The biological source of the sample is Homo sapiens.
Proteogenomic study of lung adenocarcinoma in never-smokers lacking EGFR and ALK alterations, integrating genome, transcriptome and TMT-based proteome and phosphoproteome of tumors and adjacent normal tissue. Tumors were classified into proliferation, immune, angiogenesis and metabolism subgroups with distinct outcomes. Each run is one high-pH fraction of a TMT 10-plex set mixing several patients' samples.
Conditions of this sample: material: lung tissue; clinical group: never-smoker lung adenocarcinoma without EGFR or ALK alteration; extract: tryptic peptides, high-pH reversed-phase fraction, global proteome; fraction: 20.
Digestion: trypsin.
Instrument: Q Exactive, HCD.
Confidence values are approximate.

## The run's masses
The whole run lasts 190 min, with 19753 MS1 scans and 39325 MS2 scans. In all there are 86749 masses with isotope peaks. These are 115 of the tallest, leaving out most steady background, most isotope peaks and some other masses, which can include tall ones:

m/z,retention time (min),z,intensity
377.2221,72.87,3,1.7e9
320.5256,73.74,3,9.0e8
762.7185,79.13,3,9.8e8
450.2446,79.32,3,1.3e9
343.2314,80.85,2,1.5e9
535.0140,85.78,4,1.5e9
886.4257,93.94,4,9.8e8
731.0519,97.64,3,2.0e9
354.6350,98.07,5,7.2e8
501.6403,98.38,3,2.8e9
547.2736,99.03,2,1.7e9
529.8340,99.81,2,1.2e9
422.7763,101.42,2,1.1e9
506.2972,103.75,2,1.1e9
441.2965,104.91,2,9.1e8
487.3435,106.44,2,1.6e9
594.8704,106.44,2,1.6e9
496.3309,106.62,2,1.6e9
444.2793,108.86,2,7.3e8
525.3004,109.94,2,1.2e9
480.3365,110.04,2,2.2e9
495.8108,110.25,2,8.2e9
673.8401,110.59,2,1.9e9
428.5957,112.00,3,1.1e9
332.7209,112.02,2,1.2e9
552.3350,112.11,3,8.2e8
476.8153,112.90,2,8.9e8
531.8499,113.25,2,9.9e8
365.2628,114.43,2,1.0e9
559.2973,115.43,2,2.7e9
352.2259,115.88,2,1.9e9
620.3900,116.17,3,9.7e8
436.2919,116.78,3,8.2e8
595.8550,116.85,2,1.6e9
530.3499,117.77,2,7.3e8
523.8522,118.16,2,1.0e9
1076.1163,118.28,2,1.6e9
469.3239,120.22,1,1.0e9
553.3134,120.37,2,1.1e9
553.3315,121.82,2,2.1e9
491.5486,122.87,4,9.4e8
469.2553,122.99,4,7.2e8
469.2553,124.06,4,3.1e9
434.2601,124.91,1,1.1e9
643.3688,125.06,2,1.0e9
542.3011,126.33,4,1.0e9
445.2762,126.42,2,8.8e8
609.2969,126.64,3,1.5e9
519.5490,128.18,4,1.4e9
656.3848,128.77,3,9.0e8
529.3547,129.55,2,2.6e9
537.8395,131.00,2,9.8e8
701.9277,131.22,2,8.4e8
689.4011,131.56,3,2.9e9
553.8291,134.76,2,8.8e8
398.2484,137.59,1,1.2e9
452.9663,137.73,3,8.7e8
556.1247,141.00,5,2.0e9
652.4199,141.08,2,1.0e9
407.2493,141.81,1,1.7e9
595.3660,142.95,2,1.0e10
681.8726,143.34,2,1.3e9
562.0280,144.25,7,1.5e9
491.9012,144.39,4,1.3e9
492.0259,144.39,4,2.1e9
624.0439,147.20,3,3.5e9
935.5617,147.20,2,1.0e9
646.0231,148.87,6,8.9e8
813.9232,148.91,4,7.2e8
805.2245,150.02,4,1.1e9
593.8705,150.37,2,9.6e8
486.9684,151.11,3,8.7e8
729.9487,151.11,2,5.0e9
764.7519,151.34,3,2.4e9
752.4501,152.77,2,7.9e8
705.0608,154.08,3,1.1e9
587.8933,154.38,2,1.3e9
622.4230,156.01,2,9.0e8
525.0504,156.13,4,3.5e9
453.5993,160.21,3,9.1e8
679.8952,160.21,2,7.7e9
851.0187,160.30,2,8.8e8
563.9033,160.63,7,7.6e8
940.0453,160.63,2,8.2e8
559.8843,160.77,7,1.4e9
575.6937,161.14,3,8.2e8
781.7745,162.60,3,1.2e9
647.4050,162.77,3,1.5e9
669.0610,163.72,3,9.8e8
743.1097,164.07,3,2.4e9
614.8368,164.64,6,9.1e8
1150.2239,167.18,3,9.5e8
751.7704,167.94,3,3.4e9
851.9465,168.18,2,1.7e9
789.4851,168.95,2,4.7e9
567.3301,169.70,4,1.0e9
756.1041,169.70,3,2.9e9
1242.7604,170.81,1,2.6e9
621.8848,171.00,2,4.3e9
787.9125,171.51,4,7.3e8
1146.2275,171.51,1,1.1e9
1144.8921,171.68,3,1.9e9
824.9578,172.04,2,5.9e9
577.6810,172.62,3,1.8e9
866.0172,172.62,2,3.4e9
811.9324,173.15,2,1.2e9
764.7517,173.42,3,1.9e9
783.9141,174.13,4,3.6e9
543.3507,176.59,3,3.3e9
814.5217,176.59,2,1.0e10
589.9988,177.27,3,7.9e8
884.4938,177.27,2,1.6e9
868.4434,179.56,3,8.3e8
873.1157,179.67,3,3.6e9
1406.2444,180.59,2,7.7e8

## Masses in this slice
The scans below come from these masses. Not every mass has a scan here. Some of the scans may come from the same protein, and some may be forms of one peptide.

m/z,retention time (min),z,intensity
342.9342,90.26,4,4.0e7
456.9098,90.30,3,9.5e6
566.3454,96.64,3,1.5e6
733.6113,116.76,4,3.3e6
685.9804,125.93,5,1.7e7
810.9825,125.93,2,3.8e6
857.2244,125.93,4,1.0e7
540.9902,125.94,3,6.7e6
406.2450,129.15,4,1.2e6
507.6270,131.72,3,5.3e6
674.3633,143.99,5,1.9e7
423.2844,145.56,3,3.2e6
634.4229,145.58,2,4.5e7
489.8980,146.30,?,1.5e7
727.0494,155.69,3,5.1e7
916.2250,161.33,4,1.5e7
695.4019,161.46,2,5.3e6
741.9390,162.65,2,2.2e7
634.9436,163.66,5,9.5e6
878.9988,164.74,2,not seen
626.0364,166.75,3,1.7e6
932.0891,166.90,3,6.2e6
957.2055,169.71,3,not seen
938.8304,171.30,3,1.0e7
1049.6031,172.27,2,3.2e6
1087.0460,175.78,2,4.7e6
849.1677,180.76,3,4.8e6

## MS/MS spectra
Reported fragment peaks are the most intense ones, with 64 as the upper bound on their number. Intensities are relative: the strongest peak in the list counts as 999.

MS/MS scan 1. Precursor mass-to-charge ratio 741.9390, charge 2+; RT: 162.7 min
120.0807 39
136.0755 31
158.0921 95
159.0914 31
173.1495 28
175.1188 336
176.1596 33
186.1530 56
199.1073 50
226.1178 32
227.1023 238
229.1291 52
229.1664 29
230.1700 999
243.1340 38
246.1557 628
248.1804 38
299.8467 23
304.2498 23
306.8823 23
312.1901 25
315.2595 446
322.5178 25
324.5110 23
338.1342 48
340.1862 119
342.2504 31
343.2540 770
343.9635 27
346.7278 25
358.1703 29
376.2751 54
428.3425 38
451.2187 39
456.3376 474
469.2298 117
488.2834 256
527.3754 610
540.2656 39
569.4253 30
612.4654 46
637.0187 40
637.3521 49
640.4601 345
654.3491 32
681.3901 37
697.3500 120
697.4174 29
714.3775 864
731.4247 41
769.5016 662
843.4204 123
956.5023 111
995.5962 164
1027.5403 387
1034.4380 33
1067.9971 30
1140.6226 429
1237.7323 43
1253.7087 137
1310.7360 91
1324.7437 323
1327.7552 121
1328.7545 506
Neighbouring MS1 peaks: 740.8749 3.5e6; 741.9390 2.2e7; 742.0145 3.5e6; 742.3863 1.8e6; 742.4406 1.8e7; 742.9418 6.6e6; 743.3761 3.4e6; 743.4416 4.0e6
Leading candidate: [+229.1629]-LLALEPELEAR
P(correct): 0.99
Close rivals: none in contention
Source protein: Dolichyl-diphosphooligosaccharide--protein glycosyltransferase subunit 1 (RPN1, P04843)
What each peak is:
ion	m/z
y1-NH3	158.0921
y1	175.1188
int(EP-CO)	199.1073
int(EP)	227.1023
y2-NH3	229.1291
tag ion	230.1700
int(LE)	243.1340
y2	246.1557
a1	315.2595
int(LEP)	340.1862
b1	343.2540
y3-NH3	358.1703
a2	428.3425
b2	456.3376
int(LEPE)	469.2298
y4	488.2834
b3	527.3754
int(PELEA)	540.2656
a4	612.4654
b4	640.4601
y6-NH3	697.3500
y6	714.3775
b5	769.5016
y7	843.4204
y8	956.5023
b7	995.5962
y9	1027.5403
y10	1140.6226
b9	1237.7323

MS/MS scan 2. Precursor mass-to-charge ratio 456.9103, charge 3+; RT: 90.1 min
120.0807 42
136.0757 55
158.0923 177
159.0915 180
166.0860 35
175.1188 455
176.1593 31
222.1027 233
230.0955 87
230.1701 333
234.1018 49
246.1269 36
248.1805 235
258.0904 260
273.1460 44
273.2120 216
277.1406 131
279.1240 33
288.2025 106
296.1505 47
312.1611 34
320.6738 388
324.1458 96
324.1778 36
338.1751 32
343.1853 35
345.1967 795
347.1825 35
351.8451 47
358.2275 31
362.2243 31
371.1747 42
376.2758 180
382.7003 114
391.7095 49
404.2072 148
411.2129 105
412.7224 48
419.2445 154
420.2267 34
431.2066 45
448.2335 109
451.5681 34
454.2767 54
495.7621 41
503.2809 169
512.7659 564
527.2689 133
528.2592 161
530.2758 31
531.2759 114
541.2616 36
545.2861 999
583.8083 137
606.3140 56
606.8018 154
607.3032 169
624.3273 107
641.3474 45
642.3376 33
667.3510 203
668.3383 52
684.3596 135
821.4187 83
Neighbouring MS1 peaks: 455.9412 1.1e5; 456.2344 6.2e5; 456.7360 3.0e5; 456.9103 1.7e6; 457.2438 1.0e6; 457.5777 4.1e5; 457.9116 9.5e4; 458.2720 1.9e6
Leading candidate: [+229.1629]-DWHRPC[+57.0215]LR
P(correct): 0.99
Close rivals: none in contention
Source protein: Cysteine-rich protein 2 (CRIP2, P52943)
What each peak is:
ion	m/z
y1-NH3	158.0923
Imm-W	159.0915
y1	175.1188
int(PC[+57.0215]-CO)	230.0955
tag ion	230.1701
int(PC[+57.0215])	258.0904
y4²⁺	273.1460
y2	288.2025
int(WH-CO)	296.1505
int(WH)	324.1458
b1	345.1967
int(PC[+57.0215]L)	371.1747
b4-NH3²⁺	404.2072
y6-NH3²⁺	411.2129
b4²⁺	412.7224
y3-NH3	431.2066
y3	448.2335
a2	503.2809
y7²⁺	512.7659
y4-NH3	528.2592
b2	531.2759
b6²⁺	541.2616
y4	545.2861
b3	668.3383
y5-NH3	684.3596
y6-NH3	821.4187

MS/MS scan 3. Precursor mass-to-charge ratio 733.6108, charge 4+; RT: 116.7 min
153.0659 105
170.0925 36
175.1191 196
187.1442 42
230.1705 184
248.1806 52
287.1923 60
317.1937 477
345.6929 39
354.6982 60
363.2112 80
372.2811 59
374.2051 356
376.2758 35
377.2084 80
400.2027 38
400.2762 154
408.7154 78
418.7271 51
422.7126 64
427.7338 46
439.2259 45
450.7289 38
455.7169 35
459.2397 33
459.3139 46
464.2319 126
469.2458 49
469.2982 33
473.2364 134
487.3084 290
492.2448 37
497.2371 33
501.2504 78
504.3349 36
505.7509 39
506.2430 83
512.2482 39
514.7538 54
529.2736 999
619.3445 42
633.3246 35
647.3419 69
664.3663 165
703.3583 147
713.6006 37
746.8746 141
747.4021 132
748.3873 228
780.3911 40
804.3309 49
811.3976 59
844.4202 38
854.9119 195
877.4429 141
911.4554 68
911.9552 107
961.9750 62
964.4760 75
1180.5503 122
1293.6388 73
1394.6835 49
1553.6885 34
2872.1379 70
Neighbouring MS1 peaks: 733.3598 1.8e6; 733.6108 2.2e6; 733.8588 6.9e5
Leading candidate: [+229.1629]-GISC[+57.0215]M[+15.9949]NTTLSESPFK[+229.1629]C[+57.0215]DPDAAR
P(correct): 0.90
Close rivals: none in contention
Source protein: Inorganic pyrophosphatase (PPA1, Q15181)
What each peak is:
ion	m/z
y1	175.1191
tag ion	230.1705
b1	287.1923
y3	317.1937
a2	372.2811
b2	400.2762
a3	459.3139
y10³⁺	469.2458
b3-H2O	469.2982
b3	487.3084
y5-NH3	512.2482
y5	529.2736
a4	619.3445
int(K[+229.1629]C[+57.0215]D)	633.3246
b4	647.3419
y10²⁺	703.3583
y11²⁺	746.8746
int(FK[+229.1629]C[+57.0215]D)	780.3911
y7	804.3309
y12²⁺	811.3976
b6-CH4SO	844.4202
y13²⁺	854.9119
int(PFK[+229.1629]C[+57.0215]D)	877.4429
y14²⁺	911.4554
y14²⁺ iso1	911.9552
y15²⁺	961.9750

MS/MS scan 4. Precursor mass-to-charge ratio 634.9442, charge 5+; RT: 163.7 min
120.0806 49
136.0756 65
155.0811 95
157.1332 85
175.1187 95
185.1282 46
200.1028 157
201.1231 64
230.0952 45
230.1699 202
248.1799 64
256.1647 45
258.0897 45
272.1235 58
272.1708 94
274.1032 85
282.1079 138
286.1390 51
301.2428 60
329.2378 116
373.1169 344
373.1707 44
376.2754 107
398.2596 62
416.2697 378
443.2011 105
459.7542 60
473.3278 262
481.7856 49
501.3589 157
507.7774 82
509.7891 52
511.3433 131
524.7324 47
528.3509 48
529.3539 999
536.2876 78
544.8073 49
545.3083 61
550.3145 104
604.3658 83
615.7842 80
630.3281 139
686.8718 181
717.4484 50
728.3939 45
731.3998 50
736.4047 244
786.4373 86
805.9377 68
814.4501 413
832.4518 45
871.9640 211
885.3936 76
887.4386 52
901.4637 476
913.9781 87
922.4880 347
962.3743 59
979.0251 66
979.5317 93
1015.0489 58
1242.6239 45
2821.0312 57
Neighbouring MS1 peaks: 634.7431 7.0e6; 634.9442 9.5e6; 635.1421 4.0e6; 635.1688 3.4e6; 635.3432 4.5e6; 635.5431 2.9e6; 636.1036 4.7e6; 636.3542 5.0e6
Leading candidate: [+229.1629]-VSLPC[+57.0215]DLGAALTDGVVLC[+57.0215]HLANHVRPR via the M+1 peak
P(correct): 0.99
Close rivals: none in contention
Source protein: DISP complex protein LRCH3 (LRCH3, Q96II8)
What each peak is:
ion	m/z
int(AL-CO)	157.1332
y1	175.1187
int(AL)	185.1282
int(GAA)	200.1028
int(SL)	201.1231
int(PC[+57.0215]-CO)	230.0952
tag ion	230.1699
int(AAL)	256.1647
int(PC[+57.0215])	258.0897
int(DGV)	272.1235
y2	272.1708
int(TDG)	274.1032
int(DLG)	286.1390
a1	301.2428
b1	329.2378
int(PC[+57.0215]D)	373.1169
int(TDGV)	373.1707
b2-H2O	398.2596
b2	416.2697
y8²⁺	481.7856
a3	501.3589
b3-H2O	511.3433
b3	529.3539
y9²⁺	550.3145
y10²⁺	630.3281
y11²⁺	686.8718
y12²⁺	736.4047
b5	786.4373
y14-NH3²⁺	805.9377
y14²⁺	814.4501
y7-NH3	832.4518
y15²⁺	871.9640
b6	901.4637
y16-NH3²⁺	913.9781
y16²⁺	922.4880
y17²⁺	979.0251
y17²⁺ iso1	979.5317
y10-NH3	1242.6239

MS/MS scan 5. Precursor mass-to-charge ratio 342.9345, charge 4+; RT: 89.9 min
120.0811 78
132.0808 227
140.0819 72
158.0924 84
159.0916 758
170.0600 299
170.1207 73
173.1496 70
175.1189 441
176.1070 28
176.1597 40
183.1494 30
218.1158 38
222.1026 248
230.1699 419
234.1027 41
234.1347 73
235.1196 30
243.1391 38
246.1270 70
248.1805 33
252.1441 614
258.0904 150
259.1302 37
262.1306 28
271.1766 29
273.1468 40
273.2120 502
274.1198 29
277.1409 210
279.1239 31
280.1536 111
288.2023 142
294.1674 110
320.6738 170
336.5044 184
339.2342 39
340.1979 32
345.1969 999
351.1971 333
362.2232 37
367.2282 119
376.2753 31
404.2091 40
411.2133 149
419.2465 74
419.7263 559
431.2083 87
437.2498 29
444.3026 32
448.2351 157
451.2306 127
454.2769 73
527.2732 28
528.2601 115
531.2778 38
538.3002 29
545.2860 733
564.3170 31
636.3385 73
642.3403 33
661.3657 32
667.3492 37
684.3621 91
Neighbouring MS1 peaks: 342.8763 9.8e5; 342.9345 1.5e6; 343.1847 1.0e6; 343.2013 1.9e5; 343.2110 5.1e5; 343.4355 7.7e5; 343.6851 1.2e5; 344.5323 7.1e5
Same neutral mass as scan 2, at another charge and at about the same time. Shared peaks include that scan's b1, b2, y1, y2, y3, y4 and y4²⁺.
Leading candidate: [+229.1629]-DWHRPC[+57.0215]LR
P(correct): 0.99
Close rivals: none in contention
Source protein: Cysteine-rich protein 2 (CRIP2, P52943)
What each peak is:
ion	m/z
y1-NH3	158.0924
Imm-W	159.0916
y1	175.1189
tag ion	230.1699
int(C[+57.0215]L-CO)	246.1270
int(PC[+57.0215])	258.0904
y2-NH3	271.1766
y4²⁺	273.1468
int(C[+57.0215]L)	274.1198
y6³⁺	280.1536
y2	288.2023
int(HR)	294.1674
b1	345.1969
y5²⁺	351.1971
b4-NH3²⁺	404.2091
y6-NH3²⁺	411.2133
y6²⁺	419.7263
y3-NH3	431.2083
y3	448.2351
y4-H2O	527.2732
y4-NH3	528.2601
b2	531.2778
y4	545.2860
y5-NH3	684.3621

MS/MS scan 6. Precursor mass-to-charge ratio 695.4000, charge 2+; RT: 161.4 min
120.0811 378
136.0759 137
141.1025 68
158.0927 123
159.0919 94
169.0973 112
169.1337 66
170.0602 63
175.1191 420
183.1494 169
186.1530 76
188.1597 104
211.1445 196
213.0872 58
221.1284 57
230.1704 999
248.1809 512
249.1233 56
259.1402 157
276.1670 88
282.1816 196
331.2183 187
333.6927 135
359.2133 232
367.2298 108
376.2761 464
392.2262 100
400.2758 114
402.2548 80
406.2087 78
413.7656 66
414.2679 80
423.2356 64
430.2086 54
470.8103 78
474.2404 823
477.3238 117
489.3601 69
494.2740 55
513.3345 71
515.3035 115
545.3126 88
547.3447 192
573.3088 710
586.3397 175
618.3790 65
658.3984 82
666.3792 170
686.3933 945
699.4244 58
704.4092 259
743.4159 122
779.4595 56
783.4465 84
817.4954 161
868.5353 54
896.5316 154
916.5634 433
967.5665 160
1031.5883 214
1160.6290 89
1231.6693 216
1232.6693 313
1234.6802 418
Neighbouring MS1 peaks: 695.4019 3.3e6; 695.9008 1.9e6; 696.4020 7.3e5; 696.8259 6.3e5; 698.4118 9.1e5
Leading candidate: [+229.1629]-EDVLPLAFTR
P(correct): 0.99
Close rivals: none in contention
Source protein: Heterochromatin protein 1-binding protein 3 (HP1BP3, Q5SSJ5)
What each peak is:
ion	m/z
Imm-F	120.0811
y1-NH3	158.0927
y1	175.1191
int(LP-CO)	183.1494
int(LP)	211.1445
int(FT-CO)	221.1284
tag ion	230.1704
int(FT)	249.1233
y2-NH3	259.1402
y2	276.1670
int(PLA)	282.1816
a1	331.2183
b1	359.2133
y3-NH3	406.2087
y3	423.2356
b2	474.2404
y4	494.2740
a3	545.3126
b3	573.3088
a4	658.3984
b4	686.3933
y6	704.4092
b5	783.4465
y7	817.4954
a6	868.5353
b6	896.5316
y8	916.5634
b7	967.5665
y9	1031.5883

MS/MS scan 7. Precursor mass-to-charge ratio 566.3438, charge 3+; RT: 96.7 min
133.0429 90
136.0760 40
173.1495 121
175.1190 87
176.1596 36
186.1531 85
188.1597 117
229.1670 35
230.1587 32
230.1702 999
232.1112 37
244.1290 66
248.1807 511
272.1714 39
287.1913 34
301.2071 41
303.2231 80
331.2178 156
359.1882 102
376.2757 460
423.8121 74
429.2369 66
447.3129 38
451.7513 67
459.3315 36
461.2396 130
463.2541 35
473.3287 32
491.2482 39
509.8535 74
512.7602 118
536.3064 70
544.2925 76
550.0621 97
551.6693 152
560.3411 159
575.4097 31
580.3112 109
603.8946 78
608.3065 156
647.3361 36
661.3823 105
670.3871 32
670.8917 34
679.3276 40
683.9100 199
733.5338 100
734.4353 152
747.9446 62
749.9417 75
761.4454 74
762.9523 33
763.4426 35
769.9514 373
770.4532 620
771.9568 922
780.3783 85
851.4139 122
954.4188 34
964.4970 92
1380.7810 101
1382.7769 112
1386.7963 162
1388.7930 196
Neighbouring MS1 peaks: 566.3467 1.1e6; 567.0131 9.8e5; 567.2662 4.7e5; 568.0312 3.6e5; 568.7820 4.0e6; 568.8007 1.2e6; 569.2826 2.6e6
Leading candidate: [+229.1629]-TC[+57.0215]STTALK[+229.1629]K[+229.1629]
P(correct): 0.99
Close rivals: none in contention
Source protein: Heterochromatin protein 1-binding protein 3 (HP1BP3, Q5SSJ5)
What each peak is:
ion	m/z
Imm-C(cam)	133.0429
tag ion	230.1702
a1	303.2231
b1	331.2178
y1	376.2757
y3²⁺	423.8121
y4²⁺	459.3315
a2	463.2541
b2	491.2482
y5²⁺	509.8535
parent-H2O³⁺	560.3411
y7²⁺	603.8946
b8²⁺	661.3823
b4	679.3276
y8²⁺	683.9100
y2	733.5338
b5	780.3783
b6	851.4139
b7	964.4970

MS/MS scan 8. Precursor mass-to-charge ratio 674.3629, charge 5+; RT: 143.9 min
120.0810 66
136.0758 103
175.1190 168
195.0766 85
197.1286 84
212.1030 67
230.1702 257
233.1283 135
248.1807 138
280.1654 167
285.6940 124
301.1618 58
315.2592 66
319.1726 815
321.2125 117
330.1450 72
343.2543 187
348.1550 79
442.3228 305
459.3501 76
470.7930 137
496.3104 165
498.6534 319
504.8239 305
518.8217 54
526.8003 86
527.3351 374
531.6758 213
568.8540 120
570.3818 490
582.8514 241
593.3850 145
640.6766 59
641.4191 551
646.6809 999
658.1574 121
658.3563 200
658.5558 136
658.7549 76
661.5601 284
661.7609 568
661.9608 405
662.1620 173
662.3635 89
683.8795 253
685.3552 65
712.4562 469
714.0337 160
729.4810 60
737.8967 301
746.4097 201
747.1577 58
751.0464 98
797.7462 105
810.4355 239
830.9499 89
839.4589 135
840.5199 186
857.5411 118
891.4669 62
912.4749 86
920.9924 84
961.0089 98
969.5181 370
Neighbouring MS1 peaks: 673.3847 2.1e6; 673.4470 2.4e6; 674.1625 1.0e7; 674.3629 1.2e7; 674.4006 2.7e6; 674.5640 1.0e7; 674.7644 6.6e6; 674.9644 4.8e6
Leading candidate: no reliable match

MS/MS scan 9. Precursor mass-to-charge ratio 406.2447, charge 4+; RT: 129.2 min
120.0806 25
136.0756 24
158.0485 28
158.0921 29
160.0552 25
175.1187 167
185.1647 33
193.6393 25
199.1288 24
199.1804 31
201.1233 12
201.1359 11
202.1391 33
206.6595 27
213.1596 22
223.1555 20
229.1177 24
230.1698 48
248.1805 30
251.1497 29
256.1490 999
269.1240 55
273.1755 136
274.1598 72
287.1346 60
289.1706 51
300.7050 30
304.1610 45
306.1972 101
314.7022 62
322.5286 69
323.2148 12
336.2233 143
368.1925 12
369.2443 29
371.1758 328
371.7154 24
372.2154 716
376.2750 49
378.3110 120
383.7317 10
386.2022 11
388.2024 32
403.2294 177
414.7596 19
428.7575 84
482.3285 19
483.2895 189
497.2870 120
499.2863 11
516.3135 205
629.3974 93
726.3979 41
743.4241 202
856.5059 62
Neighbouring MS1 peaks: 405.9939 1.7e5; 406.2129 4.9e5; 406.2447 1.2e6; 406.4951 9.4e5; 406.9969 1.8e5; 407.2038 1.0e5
Leading candidate: [+229.1629]-RIEDIHLLVER
P(correct): 0.99
Close rivals: none in contention
Source protein: Autotaxin (ENPP2, Q13822)
What each peak is:
ion	m/z
y1-NH3	158.0921
y1	175.1187
int(LV-CO)	185.1647
b1²⁺	193.6393
int(DI-CO)	201.1233
int(LV)	213.1596
int(IH-CO)	223.1555
int(DI)	229.1177
tag ion	230.1698
int(IH)	251.1497
y2-NH3	287.1346
y2	304.1610
y5-H2O²⁺	306.1972
b3²⁺	314.7022
b4²⁺	372.2154
y6²⁺	383.7317
y3-NH3	386.2022
y3	403.2294
b5²⁺	428.7575
b2-NH3	482.3285
b10³⁺	483.2895
b6²⁺	497.2870
y4-NH3	499.2863
y4	516.3135
y5	629.3974
b4-NH3	726.3979
b4	743.4241
b5	856.5059

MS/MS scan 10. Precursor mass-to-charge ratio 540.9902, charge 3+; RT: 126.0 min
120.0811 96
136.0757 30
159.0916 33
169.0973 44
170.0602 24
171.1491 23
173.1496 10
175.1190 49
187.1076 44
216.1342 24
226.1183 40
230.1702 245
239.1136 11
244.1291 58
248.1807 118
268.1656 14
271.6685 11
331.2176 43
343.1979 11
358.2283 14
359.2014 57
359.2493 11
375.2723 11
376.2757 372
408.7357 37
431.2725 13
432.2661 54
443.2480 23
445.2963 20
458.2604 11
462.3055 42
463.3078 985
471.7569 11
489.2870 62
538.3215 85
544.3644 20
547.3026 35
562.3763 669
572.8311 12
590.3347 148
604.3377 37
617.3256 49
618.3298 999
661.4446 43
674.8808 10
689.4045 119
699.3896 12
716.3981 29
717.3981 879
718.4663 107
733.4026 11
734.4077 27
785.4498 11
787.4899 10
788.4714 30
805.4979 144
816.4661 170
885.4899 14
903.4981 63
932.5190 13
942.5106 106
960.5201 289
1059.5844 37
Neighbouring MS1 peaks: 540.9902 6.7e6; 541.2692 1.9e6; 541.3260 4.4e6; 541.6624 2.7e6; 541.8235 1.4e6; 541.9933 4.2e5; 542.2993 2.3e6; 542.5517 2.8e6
Leading candidate: [+229.1629]-TTGEVVSGVVSK[+229.1629]
P(correct): 0.99
Close rivals: none in contention
Source protein: Cytoskeleton-associated protein 5 (CKAP5, Q14008)
What each peak is:
ion	m/z
int(VS-H2O)	169.0973
int(VS)	187.1076
int(VSG-H2O)	226.1183
tag ion	230.1702
int(VSG)	244.1291
b1	331.2176
int(VVSG)	343.1979
y1-NH3	359.2493
y1	376.2757
b2	432.2661
y2-H2O	445.2963
y2	463.3078
b3	489.2870
y3-H2O	544.3644
y3	562.3763
a4	590.3347
b4	618.3298
y4	661.4446
a5	689.4045
b5-H2O	699.3896
b5	717.3981
y5	718.4663
y6-H2O	787.4899
y6-NH3	788.4714
y6	805.4979
b6	816.4661
b7-H2O	885.4899
b7	903.4981
a8	932.5190
b8-H2O	942.5106
b8	960.5201
b9	1059.5844

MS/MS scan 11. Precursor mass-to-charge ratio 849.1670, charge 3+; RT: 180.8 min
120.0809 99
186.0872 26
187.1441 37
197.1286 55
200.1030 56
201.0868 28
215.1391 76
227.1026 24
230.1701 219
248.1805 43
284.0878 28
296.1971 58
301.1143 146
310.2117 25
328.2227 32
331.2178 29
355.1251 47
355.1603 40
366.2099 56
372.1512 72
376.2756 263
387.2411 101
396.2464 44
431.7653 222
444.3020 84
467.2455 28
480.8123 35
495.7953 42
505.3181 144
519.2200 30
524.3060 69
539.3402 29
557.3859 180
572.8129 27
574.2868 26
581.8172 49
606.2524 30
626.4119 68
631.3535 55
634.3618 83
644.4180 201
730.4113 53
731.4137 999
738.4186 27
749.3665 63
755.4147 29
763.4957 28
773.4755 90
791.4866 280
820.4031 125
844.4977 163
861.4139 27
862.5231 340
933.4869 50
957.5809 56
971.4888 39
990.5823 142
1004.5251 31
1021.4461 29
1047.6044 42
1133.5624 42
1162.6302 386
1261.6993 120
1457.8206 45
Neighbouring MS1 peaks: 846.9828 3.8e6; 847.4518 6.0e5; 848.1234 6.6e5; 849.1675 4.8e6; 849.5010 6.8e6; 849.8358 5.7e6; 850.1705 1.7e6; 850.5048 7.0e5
Leading candidate: [+229.1629]-TLLSFAQGDVITLLIPEEK[+229.1629]
P(correct): 0.99
Close rivals: none in contention
Source protein: BAR/IMD domain-containing adapter protein 2-like 1 (BAIAP2L1, Q9UHR4)
What each peak is:
ion	m/z
Imm-F	120.0809
int(QG)	186.0872
int(IT-CO)	187.1441
int(IT-H2O)	197.1286
int(AQ)	200.1030
int(IT)	215.1391
int(PE)	227.1026
tag ion	230.1701
int(QGD)	301.1143
int(ITL-H2O)	310.2117
int(ITL)	328.2227
b1	331.2178
y4²⁺	366.2099
int(AQGD)	372.1512
y1	376.2756
b2	444.3020
y2	505.3181
b3	557.3859
b4-H2O	626.4119
y3	634.3618
b4	644.4180
y4	731.4137
a5	763.4957
b5-H2O	773.4755
b5	791.4866
y5	844.4977
b6	862.5231
y6	957.5809
b7	990.5823
b8	1047.6044
b9	1162.6302
b10	1261.6993
b12-H2O	1457.8206

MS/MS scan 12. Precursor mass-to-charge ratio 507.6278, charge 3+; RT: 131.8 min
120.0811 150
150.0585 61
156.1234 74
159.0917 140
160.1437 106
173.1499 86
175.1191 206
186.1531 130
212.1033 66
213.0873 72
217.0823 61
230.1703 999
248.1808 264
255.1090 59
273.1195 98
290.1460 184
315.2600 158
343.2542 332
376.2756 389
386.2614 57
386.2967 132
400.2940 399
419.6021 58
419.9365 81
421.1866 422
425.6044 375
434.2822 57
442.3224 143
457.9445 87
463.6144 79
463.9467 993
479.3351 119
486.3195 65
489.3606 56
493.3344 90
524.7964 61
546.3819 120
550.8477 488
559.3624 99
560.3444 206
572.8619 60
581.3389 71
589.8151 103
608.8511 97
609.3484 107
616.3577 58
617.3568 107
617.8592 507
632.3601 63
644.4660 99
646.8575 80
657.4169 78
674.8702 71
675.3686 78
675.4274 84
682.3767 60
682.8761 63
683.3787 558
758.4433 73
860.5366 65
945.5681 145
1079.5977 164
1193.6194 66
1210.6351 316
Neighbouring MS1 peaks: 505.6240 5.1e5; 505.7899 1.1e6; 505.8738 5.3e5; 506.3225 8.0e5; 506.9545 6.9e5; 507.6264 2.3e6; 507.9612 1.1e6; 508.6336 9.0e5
Leading candidate: [+229.1629]-IVK[+229.1629]WDRDM
P(correct): 0.99
Close rivals: none in contention
Source protein: Beta-2-microglobulin (B2M, P61769)
What each peak is:
ion	m/z
y1	150.0585
Imm-W	159.0917
tag ion	230.1703
a1	315.2600
b1	343.2542
b3²⁺	400.2940
y3	421.1866
b2	442.3224
b4²⁺	493.3344
b5²⁺	550.8477
y7²⁺	589.8151
int(VK[+229.1629]WD)	758.4433

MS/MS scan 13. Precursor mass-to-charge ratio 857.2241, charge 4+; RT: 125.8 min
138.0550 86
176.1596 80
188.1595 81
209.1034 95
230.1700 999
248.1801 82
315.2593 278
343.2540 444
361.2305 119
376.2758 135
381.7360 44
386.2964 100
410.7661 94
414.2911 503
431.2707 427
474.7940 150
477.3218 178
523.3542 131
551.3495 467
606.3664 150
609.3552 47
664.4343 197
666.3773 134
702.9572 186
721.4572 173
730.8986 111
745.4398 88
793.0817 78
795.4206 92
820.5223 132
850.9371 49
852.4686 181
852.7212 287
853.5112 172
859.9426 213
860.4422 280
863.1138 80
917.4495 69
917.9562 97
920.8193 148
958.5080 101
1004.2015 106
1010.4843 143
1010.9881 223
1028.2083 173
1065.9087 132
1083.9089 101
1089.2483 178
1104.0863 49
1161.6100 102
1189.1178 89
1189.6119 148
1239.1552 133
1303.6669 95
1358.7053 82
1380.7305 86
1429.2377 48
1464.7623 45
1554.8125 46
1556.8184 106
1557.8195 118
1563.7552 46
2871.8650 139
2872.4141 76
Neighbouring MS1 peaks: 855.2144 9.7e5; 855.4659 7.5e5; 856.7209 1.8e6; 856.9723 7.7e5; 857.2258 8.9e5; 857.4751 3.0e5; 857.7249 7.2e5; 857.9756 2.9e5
Leading candidate: [+229.1629]-LAHLGVQVK[+229.1629]GEDEEENNLEVRETK[+229.1629] via the M+2 peak
P(correct): 0.99
Close rivals: none in contention
Source protein: Dolichyl-diphosphooligosaccharide--protein glycosyltransferase subunit 1 (RPN1, P04843)
What each peak is:
ion	m/z
int(AH)	209.1034
tag ion	230.1700
a1	315.2593
b1	343.2540
b5²⁺	361.2305
y1	376.2758
y4²⁺	381.7360
a2	386.2964
b6²⁺	410.7661
b2	414.2911
y5²⁺	431.2707
b7²⁺	474.7940
y2	477.3218
a3	523.3542
b3	551.3495
y3	606.3664
y8²⁺	609.3552
b4	664.4343
y9²⁺	666.3773
b9²⁺	702.9572
b5	721.4572
y10²⁺	730.8986
y4-NH3	745.4398
y16³⁺	793.0817
y11²⁺	795.4206
b6	820.5223
y12-H2O²⁺	850.9371
parent-NH3⁴⁺	852.4686
parent-NH3⁴⁺ iso1	852.7212
b12²⁺	853.5112
y12²⁺	859.9426
y12²⁺ iso1	860.4422
y13²⁺	917.4495
y13²⁺ iso1	917.9562
y20³⁺	920.8193
y21³⁺	958.5080
y22³⁺	1004.2015
y15²⁺	1010.4843
y15²⁺ iso1	1010.9881
b16²⁺	1104.0863
y16²⁺	1189.1178
y16²⁺ iso1	1189.6119
y20²⁺	1380.7305

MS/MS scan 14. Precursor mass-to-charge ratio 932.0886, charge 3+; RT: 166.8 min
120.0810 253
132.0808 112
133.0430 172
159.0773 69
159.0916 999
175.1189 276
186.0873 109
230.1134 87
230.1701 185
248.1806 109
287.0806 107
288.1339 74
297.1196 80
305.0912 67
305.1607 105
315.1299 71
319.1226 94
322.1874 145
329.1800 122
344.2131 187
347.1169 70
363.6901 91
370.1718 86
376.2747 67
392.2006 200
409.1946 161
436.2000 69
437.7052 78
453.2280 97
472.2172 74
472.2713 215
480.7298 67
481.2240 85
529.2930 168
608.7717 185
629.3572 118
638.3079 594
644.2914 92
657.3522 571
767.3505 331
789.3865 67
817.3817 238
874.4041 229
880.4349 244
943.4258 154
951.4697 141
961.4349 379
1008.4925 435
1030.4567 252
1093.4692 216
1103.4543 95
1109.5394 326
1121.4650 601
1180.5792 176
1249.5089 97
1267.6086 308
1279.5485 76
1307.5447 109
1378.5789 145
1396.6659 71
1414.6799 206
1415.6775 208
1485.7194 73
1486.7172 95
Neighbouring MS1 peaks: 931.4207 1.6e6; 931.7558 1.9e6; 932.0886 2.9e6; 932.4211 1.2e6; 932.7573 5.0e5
Leading candidate: [+229.1629]-NQGQC[+57.0215]GSC[+57.0215]WAFSATGALEGQMFR via the M+2 peak
P(correct): 0.99
Close rivals: none in contention
Source protein: Procathepsin L (CTSL, P07711)
What each peak is:
ion	m/z
Imm-F	120.0810
Imm-C(cam)	133.0430
int(SA)	159.0773
Imm-W	159.0916
y1	175.1189
int(QG)	186.0873
int(ATG)	230.1134
tag ion	230.1701
int(C[+57.0215]GS-H2O)	287.0806
int(EGQ-H2O)	297.1196
int(C[+57.0215]GS)	305.0912
y2-NH3	305.1607
int(EGQ)	315.1299
int(C[+57.0215]W-CO)	319.1226
y2	322.1874
b1	344.2131
int(C[+57.0215]W)	347.1169
y3-NH3	436.2000
y3	453.2280
b2	472.2713
b3	529.2930
a4	629.3572
y5	638.3079
b4	657.3522
y6	767.3505
a5	789.3865
b5	817.3817
b6	874.4041
y7	880.4349
b7-H2O	943.4258
y8	951.4697
b7	961.4349
y9	1008.4925
a8	1093.4692
b8-H2O	1103.4543
y10	1109.5394
b8	1121.4650
y11	1180.5792
y12	1267.6086
a9	1279.5485
b9	1307.5447
b10	1378.5789
y13-H2O	1396.6659
y13	1414.6799
y13 iso1	1415.6775
y14	1485.7194
y14 iso1	1486.7172

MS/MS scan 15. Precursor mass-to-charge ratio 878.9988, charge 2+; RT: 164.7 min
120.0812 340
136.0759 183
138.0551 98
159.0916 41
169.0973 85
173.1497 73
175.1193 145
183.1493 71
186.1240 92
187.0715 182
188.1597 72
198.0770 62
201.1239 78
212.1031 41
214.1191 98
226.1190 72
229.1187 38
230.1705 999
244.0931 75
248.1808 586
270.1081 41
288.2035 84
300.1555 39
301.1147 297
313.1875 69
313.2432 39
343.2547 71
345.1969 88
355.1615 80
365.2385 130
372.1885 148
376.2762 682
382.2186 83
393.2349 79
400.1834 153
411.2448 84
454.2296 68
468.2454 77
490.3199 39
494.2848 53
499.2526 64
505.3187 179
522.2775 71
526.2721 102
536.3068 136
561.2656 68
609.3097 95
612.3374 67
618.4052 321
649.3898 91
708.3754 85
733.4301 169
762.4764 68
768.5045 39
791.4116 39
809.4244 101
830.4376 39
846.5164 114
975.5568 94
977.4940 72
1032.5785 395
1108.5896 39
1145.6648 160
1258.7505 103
Leading candidate: GENVVLLGEIDLEK[+229.1629]
P(correct): 0.99
Close rivals: none in contention
Source protein: U6 snRNA-associated Sm-like protein LSm1 (LSM1, O15116)
What each peak is:
ion	m/z
b2	187.0715
tag ion	230.1705
int(LGE)	300.1555
b3	301.1147
int(NVV)	313.1875
a4	372.1885
y1	376.2762
b4	400.1834
b5	499.2526
y2	505.3187
b6	612.3374
y3	618.4052
y4	733.4301
y5	846.5164
y6	975.5568
y7	1032.5785
y8	1145.6648
y9	1258.7505

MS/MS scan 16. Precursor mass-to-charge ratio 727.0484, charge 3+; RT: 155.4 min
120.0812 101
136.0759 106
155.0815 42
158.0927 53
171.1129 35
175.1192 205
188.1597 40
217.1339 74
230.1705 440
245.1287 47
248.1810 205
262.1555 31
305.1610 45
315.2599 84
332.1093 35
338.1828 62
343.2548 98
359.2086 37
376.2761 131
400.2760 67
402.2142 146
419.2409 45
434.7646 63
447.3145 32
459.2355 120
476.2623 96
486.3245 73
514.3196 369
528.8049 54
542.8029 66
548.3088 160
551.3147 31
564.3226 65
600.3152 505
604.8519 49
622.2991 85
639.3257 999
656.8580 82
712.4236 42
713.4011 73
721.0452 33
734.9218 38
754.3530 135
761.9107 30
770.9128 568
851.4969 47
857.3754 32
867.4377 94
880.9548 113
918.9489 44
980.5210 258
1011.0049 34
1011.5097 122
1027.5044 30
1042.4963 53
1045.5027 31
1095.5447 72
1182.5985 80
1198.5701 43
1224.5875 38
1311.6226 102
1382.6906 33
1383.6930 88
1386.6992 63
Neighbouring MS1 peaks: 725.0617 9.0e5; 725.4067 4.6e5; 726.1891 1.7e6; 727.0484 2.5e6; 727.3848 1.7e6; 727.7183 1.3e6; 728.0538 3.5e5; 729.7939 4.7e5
Leading candidate: [+229.1629]-LGNPTRSEDLLDYGPFR
P(correct): 0.99
Close rivals: none in contention
Source protein: Dolichyl-diphosphooligosaccharide--protein glycosyltransferase subunit 1 (RPN1, P04843)
What each peak is:
ion	m/z
Imm-F	120.0812
Imm-Y	136.0759
int(GP)	155.0815
y1-NH3	158.0927
y1	175.1192
int(PF-CO)	217.1339
tag ion	230.1705
int(PF)	245.1287
y2-NH3	305.1610
a1	315.2599
int(SED)	332.1093
b1	343.2548
b2	400.2760
y3-NH3	402.2142
y3	419.2409
b6²⁺	434.7646
y4-NH3	459.2355
y4	476.2623
a3	486.3245
b3	514.3196
b8²⁺	542.8029
b9²⁺	600.3152
y5-NH3	622.2991
y5	639.3257
b10²⁺	656.8580
b5	712.4236
b11²⁺	713.4011
parent-H2O³⁺	721.0452
y6	754.3530
b12-H2O²⁺	761.9107
b12²⁺	770.9128
b6-NH3	851.4969
y7	867.4377
b14²⁺	880.9548
y16²⁺	918.9489
y8	980.5210
y9	1095.5447
b9-NH3	1182.5985
y10	1224.5875
y11	1311.6226

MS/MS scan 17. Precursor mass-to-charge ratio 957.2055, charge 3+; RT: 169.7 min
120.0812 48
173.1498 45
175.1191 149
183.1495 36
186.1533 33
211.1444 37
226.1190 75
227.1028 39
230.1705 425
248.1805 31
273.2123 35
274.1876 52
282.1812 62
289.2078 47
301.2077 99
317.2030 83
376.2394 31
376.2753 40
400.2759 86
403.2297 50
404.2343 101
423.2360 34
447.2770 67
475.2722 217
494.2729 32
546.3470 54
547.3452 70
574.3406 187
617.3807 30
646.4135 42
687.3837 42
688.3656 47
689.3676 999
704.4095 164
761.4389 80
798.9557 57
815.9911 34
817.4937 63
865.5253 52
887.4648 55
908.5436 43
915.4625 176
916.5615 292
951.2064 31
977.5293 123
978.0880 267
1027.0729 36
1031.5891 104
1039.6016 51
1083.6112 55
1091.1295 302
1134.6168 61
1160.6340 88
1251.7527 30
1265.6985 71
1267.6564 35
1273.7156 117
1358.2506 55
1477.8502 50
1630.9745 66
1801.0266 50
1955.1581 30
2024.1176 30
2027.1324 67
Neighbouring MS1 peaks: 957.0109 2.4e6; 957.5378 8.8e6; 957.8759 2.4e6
Relative to scan 6, this peptide measures about 1479.81 Da heavier. Shared peaks include that scan's y1, y3, y4, y6, y7, y8 and y9.
Leading candidate: [+229.1629]-SSAVDPEPQVK[+229.1629]LEDVLPLAFTR
P(correct): 0.99
Close rivals: none in contention
Source protein: Heterochromatin protein 1-binding protein 3 (HP1BP3, Q5SSJ5)
What each peak is:
ion	m/z
Imm-F	120.0812
y1	175.1191
int(LP-CO)	183.1495
int(LP)	211.1444
int(PQ)	226.1190
int(PE)	227.1028
tag ion	230.1705
int(PLA)	282.1812
a1	289.2078
b1	317.2030
a2	376.2394
b2	404.2343
y3	423.2360
a3	447.2770
b3	475.2722
y4	494.2729
a4	546.3470
b4	574.3406
y6-NH3	687.3837
b5	689.3676
y6	704.4095
b11²⁺	798.9557
y12²⁺	815.9911
y7	817.4937
y13²⁺	865.5253
a7	887.4648
int(PEPQVK[+229.1629])	908.5436
b7	915.4625
y8	916.5615
parent-H2O³⁺	951.2064
b14²⁺	977.5293
y15²⁺	978.0880
b15²⁺	1027.0729
y9	1031.5891
b16²⁺	1083.6112
y17²⁺	1091.1295
y10	1160.6340
y11	1273.7156
y12	1630.9745
y15	1955.1581

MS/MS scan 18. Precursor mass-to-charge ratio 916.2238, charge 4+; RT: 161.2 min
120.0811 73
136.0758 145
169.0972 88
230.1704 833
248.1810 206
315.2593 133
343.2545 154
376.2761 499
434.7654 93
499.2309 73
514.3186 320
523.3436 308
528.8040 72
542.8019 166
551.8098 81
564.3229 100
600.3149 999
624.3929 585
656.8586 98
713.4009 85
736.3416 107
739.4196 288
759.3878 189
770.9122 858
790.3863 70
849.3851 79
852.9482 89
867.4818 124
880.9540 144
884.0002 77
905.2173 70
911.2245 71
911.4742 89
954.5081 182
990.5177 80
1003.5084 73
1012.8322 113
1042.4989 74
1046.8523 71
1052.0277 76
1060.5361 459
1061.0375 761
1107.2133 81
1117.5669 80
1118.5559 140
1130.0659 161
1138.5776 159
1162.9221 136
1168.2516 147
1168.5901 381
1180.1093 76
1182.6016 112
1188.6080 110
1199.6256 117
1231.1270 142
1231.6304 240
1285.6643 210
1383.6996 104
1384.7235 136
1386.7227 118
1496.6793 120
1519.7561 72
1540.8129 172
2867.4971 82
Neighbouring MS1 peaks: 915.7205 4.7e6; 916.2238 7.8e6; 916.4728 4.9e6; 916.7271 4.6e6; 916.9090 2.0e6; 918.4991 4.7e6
Leading candidate: [+229.1629]-LGNPTRSEDLLDYGPFRDVPAYSQDTFK[+229.1629] via the M+2 peak
P(correct): 0.99
Close rivals: none in contention
Source protein: Dolichyl-diphosphooligosaccharide--protein glycosyltransferase subunit 1 (RPN1, P04843)
What each peak is:
ion	m/z
Imm-F	120.0811
Imm-Y	136.0758
int(PA)	169.0972
tag ion	230.1704
a1	315.2593
b1	343.2545
y1	376.2761
b6²⁺	434.7654
b3	514.3186
y2	523.3436
b8²⁺	542.8019
b9²⁺	600.3149
y3	624.3929
b10²⁺	656.8586
b11²⁺	713.4009
y4	739.4196
b18³⁺	759.3878
b12²⁺	770.9122
y5	867.4818
b14²⁺	880.9540
parent-H2O⁴⁺	911.2245
parent-NH3⁴⁺	911.4742
y6	954.5081
b25³⁺	1012.8322
y16-NH3²⁺	1052.0277
y16²⁺	1060.5361
y16²⁺ iso1	1061.0375
y7	1117.5669
b18-NH3²⁺	1130.0659
b18²⁺	1138.5776
b9-NH3	1182.6016
y8	1188.6080
b9	1199.6256
y19²⁺	1231.1270
y19²⁺ iso1	1231.6304
y9	1285.6643
y10	1384.7235
b12	1540.8129

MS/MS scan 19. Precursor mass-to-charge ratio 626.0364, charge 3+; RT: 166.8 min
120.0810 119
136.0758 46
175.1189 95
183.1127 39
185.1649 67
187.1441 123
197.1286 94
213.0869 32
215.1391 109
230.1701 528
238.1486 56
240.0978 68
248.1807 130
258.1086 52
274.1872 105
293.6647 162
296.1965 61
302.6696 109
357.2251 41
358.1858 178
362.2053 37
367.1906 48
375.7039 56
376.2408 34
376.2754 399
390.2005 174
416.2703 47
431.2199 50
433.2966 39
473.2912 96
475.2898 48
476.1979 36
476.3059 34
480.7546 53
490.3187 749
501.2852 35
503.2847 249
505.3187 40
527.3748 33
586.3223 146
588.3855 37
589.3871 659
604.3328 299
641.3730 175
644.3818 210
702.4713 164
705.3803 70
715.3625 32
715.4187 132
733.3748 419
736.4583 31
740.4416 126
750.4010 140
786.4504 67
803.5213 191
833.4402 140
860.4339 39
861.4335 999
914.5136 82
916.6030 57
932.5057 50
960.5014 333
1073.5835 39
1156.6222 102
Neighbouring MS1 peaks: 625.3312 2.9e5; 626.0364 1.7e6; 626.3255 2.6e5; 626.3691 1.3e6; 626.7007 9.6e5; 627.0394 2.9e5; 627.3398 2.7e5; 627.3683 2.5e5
Leading candidate: [+229.1629]-C[+57.0215]ITEQVLTLVNK[+229.1629]
P(correct): 0.99
Close rivals: none in contention
Source protein: Dolichyl-diphosphooligosaccharide--protein glycosyltransferase subunit 1 (RPN1, P04843)
What each peak is:
ion	m/z
int(IT-CO)	187.1441
int(IT-H2O)	197.1286
int(IT)	215.1391
tag ion	230.1701
int(EQ-H2O)	240.0978
int(EQ)	258.1086
a1	362.2053
y1	376.2754
b1	390.2005
y2-NH3	473.2912
a2	475.2898
y2	490.3187
b2	503.2847
b3-H2O	586.3223
y3	589.3871
b3	604.3328
y4	702.4713
a4	705.3803
b4-H2O	715.3625
b4	733.3748
y5	803.5213
a5	833.4402
b5	861.4335
y6	916.6030
a6	932.5057
b6	960.5014
b7	1073.5835
b8-H2O	1156.6222

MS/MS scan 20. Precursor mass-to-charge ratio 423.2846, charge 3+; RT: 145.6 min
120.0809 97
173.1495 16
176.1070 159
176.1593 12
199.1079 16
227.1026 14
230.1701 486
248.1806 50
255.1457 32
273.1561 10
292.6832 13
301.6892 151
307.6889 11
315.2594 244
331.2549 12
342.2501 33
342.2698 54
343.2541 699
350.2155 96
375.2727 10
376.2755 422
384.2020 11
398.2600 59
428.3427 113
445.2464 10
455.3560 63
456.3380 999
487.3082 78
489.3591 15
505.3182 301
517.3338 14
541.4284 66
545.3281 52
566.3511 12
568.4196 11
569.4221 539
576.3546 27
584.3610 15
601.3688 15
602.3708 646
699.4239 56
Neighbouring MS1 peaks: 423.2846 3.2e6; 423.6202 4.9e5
Leading candidate: [+229.1629]-IILPPEK[+229.1629]
P(correct): 0.99
Close rivals: none in contention
Source protein: Elongation factor Tu, mitochondrial (TUFM, P49411)
What each peak is:
ion	m/z
int(PE-CO)	199.1079
int(PE)	227.1026
tag ion	230.1701
y3-H2O²⁺	292.6832
y3²⁺	301.6892
a1	315.2594
b1	343.2541
y4²⁺	350.2155
y1	376.2755
a2	428.3427
b2	456.3380
y2-H2O	487.3082
y2	505.3182
a3	541.4284
b3	569.4221
y3-H2O	584.3610
y3	602.3708
y4	699.4239

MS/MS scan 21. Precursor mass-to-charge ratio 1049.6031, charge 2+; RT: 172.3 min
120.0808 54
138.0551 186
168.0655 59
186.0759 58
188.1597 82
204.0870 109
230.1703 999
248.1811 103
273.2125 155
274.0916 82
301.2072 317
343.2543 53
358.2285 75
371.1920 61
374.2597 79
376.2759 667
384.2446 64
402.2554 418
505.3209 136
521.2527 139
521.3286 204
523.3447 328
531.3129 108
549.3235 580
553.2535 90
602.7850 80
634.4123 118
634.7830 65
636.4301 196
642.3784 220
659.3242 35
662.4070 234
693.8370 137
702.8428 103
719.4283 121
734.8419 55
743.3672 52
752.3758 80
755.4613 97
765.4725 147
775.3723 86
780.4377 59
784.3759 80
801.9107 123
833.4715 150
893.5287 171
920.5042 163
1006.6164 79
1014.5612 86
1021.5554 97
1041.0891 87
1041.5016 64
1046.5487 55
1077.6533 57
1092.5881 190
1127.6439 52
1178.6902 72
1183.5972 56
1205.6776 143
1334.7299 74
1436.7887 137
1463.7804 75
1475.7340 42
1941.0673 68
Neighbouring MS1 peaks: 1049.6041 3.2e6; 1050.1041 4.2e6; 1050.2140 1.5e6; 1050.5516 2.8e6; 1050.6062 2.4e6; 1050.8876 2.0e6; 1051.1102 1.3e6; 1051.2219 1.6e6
Leading candidate: [+229.1629]-ATFIGNSTAIQELFK[+229.1629]
P(correct): 0.99
Close rivals: none in contention
Source protein: Tubulin beta-4B chain (TUBB4B, P68371) (or a close relative)
What each peak is:
ion	m/z
Imm-F	120.0808
tag ion	230.1703
a1	273.2125
b1	301.2072
int(IQE)	371.1920
a2	374.2597
y1	376.2759
b2-H2O	384.2446
b2	402.2554
a3	521.3286
y2	523.3447
b3-H2O	531.3129
b3	549.3235
a4	634.4123
y3	636.4301
b4	662.4070
b5	719.4283
y4	765.4725
b6	833.4715
y5	893.5287
b7	920.5042
y6	1006.6164
b8	1021.5554
parent-NH3²⁺	1041.0891
y7	1077.6533
b9	1092.5881
y8	1178.6902
b10	1205.6776
y11	1436.7887

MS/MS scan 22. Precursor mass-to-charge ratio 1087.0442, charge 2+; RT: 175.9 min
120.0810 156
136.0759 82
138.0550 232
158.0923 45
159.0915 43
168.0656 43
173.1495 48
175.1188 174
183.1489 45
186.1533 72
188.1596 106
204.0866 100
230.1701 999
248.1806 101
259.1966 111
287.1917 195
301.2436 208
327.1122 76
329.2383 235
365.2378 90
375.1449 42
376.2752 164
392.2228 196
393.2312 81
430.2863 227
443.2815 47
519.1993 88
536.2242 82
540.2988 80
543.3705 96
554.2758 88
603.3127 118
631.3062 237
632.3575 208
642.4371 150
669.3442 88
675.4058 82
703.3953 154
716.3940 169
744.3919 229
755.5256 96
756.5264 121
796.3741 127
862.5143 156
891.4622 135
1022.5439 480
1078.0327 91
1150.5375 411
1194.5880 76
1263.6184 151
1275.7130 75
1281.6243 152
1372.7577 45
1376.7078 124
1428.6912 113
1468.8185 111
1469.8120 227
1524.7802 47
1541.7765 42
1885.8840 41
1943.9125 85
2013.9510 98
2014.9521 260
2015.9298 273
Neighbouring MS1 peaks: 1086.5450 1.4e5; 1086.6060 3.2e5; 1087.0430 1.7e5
Leading candidate: [+229.1629]-GPSC[+57.0215]LFSGDLLFLSGC[+57.0215]GR via the M+1 peak
P(correct): 0.99
Close rivals: none in contention
Source protein: Probable thioesterase PNKD (PNKD, Q8N490)
What each peak is:
ion	m/z
Imm-F	120.0810
y1-NH3	158.0923
y1	175.1188
tag ion	230.1701
a1	259.1966
b1	287.1917
y3-NH3	375.1449
a3	443.2815
y5-NH3	519.1993
y5	536.2242
a4	603.3127
b4	631.3062
a5	716.3940
b5	744.3919
y7	796.3741
b6	891.4622
y9	1022.5439
parent-NH3²⁺	1078.0327
b9	1150.5375
y11	1194.5880
b10	1263.6184
y12	1281.6243
b11	1376.7078
y13	1428.6912
y14	1541.7765
y17	1885.8840

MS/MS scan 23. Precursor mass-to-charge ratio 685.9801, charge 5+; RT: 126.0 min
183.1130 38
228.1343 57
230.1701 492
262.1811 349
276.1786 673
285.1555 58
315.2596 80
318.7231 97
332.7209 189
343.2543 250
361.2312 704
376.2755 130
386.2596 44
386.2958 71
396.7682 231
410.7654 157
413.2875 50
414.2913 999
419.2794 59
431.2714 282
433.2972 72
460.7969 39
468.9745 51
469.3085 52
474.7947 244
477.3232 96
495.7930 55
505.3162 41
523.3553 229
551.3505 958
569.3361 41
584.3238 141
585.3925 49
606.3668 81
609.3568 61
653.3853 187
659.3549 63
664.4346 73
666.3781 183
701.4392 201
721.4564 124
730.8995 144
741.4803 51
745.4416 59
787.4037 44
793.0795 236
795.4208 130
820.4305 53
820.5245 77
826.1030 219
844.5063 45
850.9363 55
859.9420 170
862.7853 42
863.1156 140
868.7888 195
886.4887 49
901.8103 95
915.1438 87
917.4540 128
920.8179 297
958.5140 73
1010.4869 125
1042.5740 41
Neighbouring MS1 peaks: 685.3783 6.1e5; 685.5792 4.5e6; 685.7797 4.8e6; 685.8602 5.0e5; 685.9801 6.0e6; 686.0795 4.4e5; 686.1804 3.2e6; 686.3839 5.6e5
Leading candidate: [+229.1629]-LAHLGVQVK[+229.1629]GEDEEENNLEVRETK[+229.1629] via the M+2 peak
P(correct): 0.99
Close rivals: none in contention
Source protein: Dolichyl-diphosphooligosaccharide--protein glycosyltransferase subunit 1 (RPN1, P04843)
What each peak is:
ion	m/z
int(VQ)	228.1343
tag ion	230.1701
b3²⁺	276.1786
int(GVQ)	285.1555
a1	315.2596
b4²⁺	332.7209
b1	343.2543
b5²⁺	361.2312
y1	376.2755
a2	386.2958
b6²⁺	410.7654
b2	414.2913
y5²⁺	431.2714
b9³⁺	468.9745
b9³⁺ iso1	469.3085
b7²⁺	474.7947
y2	477.3232
y6²⁺	495.7930
a3	523.3553
b3	551.3505
b12³⁺	569.3361
int(QVK[+229.1629])	585.3925
y3	606.3668
y8²⁺	609.3568
int(K[+229.1629]GED)	659.3549
b4	664.4346
y9²⁺	666.3781
b5	721.4564
y10²⁺	730.8995
y4-NH3	745.4416
y16³⁺	793.0795
y11²⁺	795.4208
b6	820.5245
y17³⁺	826.1030
y5-NH3	844.5063
y12-H2O²⁺	850.9363
y12²⁺	859.9420
y18³⁺	868.7888
y19³⁺	901.8103
y13²⁺	917.4540
y20³⁺	920.8179
y21³⁺	958.5140
y15²⁺	1010.4869

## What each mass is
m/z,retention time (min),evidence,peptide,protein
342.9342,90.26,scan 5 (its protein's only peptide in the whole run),[+229.1629]-DWHRPC[+57.0215]LR,CRIP2 (rests on one peptide)
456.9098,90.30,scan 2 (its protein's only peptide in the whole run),[+229.1629]-DWHRPC[+57.0215]LR,CRIP2 (rests on one peptide)
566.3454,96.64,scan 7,[+229.1629]-TC[+57.0215]STTALK[+229.1629]K[+229.1629],HP1BP3
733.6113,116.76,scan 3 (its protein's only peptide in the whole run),[+229.1629]-GISC[+57.0215]M[+15.9949]NTTLSESPFK[+229.1629]C[+57.0215]DPDAAR,PPA1 (rests on one peptide)
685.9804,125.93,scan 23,[+229.1629]-LAHLGVQVK[+229.1629]GEDEEENNLEVRETK[+229.1629] via the M+2 peak,RPN1
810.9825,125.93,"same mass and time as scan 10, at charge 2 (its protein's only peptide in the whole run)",[+229.1629]-TTGEVVSGVVSK[+229.1629],CKAP5 (rests on one peptide)
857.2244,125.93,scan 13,[+229.1629]-LAHLGVQVK[+229.1629]GEDEEENNLEVRETK[+229.1629] via the M+2 peak,RPN1
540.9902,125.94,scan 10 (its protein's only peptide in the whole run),[+229.1629]-TTGEVVSGVVSK[+229.1629],CKAP5 (rests on one peptide)
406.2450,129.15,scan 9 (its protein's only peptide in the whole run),[+229.1629]-RIEDIHLLVER,ENPP2 (rests on one peptide)
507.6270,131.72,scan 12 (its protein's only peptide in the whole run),[+229.1629]-IVK[+229.1629]WDRDM,B2M (rests on one peptide)
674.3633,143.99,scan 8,unassigned,-
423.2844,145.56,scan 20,[+229.1629]-IILPPEK[+229.1629],TUFM
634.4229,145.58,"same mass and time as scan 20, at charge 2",[+229.1629]-IILPPEK[+229.1629],TUFM
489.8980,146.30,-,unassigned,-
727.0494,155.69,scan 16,[+229.1629]-LGNPTRSEDLLDYGPFR,RPN1
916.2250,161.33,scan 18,[+229.1629]-LGNPTRSEDLLDYGPFRDVPAYSQDTFK[+229.1629] via the M+2 peak,RPN1
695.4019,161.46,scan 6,[+229.1629]-EDVLPLAFTR,HP1BP3
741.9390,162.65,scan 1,[+229.1629]-LLALEPELEAR,RPN1
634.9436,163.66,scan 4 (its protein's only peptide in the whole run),[+229.1629]-VSLPC[+57.0215]DLGAALTDGVVLC[+57.0215]HLANHVRPR via the M+1 peak,LRCH3 (rests on one peptide)
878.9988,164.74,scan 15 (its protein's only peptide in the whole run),GENVVLLGEIDLEK[+229.1629],LSM1 (rests on one peptide)
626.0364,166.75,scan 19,[+229.1629]-C[+57.0215]ITEQVLTLVNK[+229.1629],RPN1
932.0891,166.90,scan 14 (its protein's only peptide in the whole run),[+229.1629]-NQGQC[+57.0215]GSC[+57.0215]WAFSATGALEGQMFR via the M+2 peak,CTSL (rests on one peptide)
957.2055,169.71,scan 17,[+229.1629]-SSAVDPEPQVK[+229.1629]LEDVLPLAFTR,HP1BP3
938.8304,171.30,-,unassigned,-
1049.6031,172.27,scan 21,[+229.1629]-ATFIGNSTAIQELFK[+229.1629],TUBB4B (or a close relative)
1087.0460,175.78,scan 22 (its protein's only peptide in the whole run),[+229.1629]-GPSC[+57.0215]LFSGDLLFLSGC[+57.0215]GR via the M+1 peak,PNKD (rests on one peptide)
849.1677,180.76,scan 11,[+229.1629]-TLLSFAQGDVITLLIPEEK[+229.1629],BAIAP2L1

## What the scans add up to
- Scans 1, 13, 16, 18, 19 and 23: 5 peptides of Dolichyl-diphosphooligosaccharide--protein glycosyltransferase subunit 1 (RPN1, P04843). These scans cover residues 70-104, 188-215 and 477-488 of its 607 residues.
- Scans 6, 7 and 17: 3 peptides of Heterochromatin protein 1-binding protein 3 (HP1BP3, Q5SSJ5). These scans cover residues 248-269 and 358-366 of its 553 residues.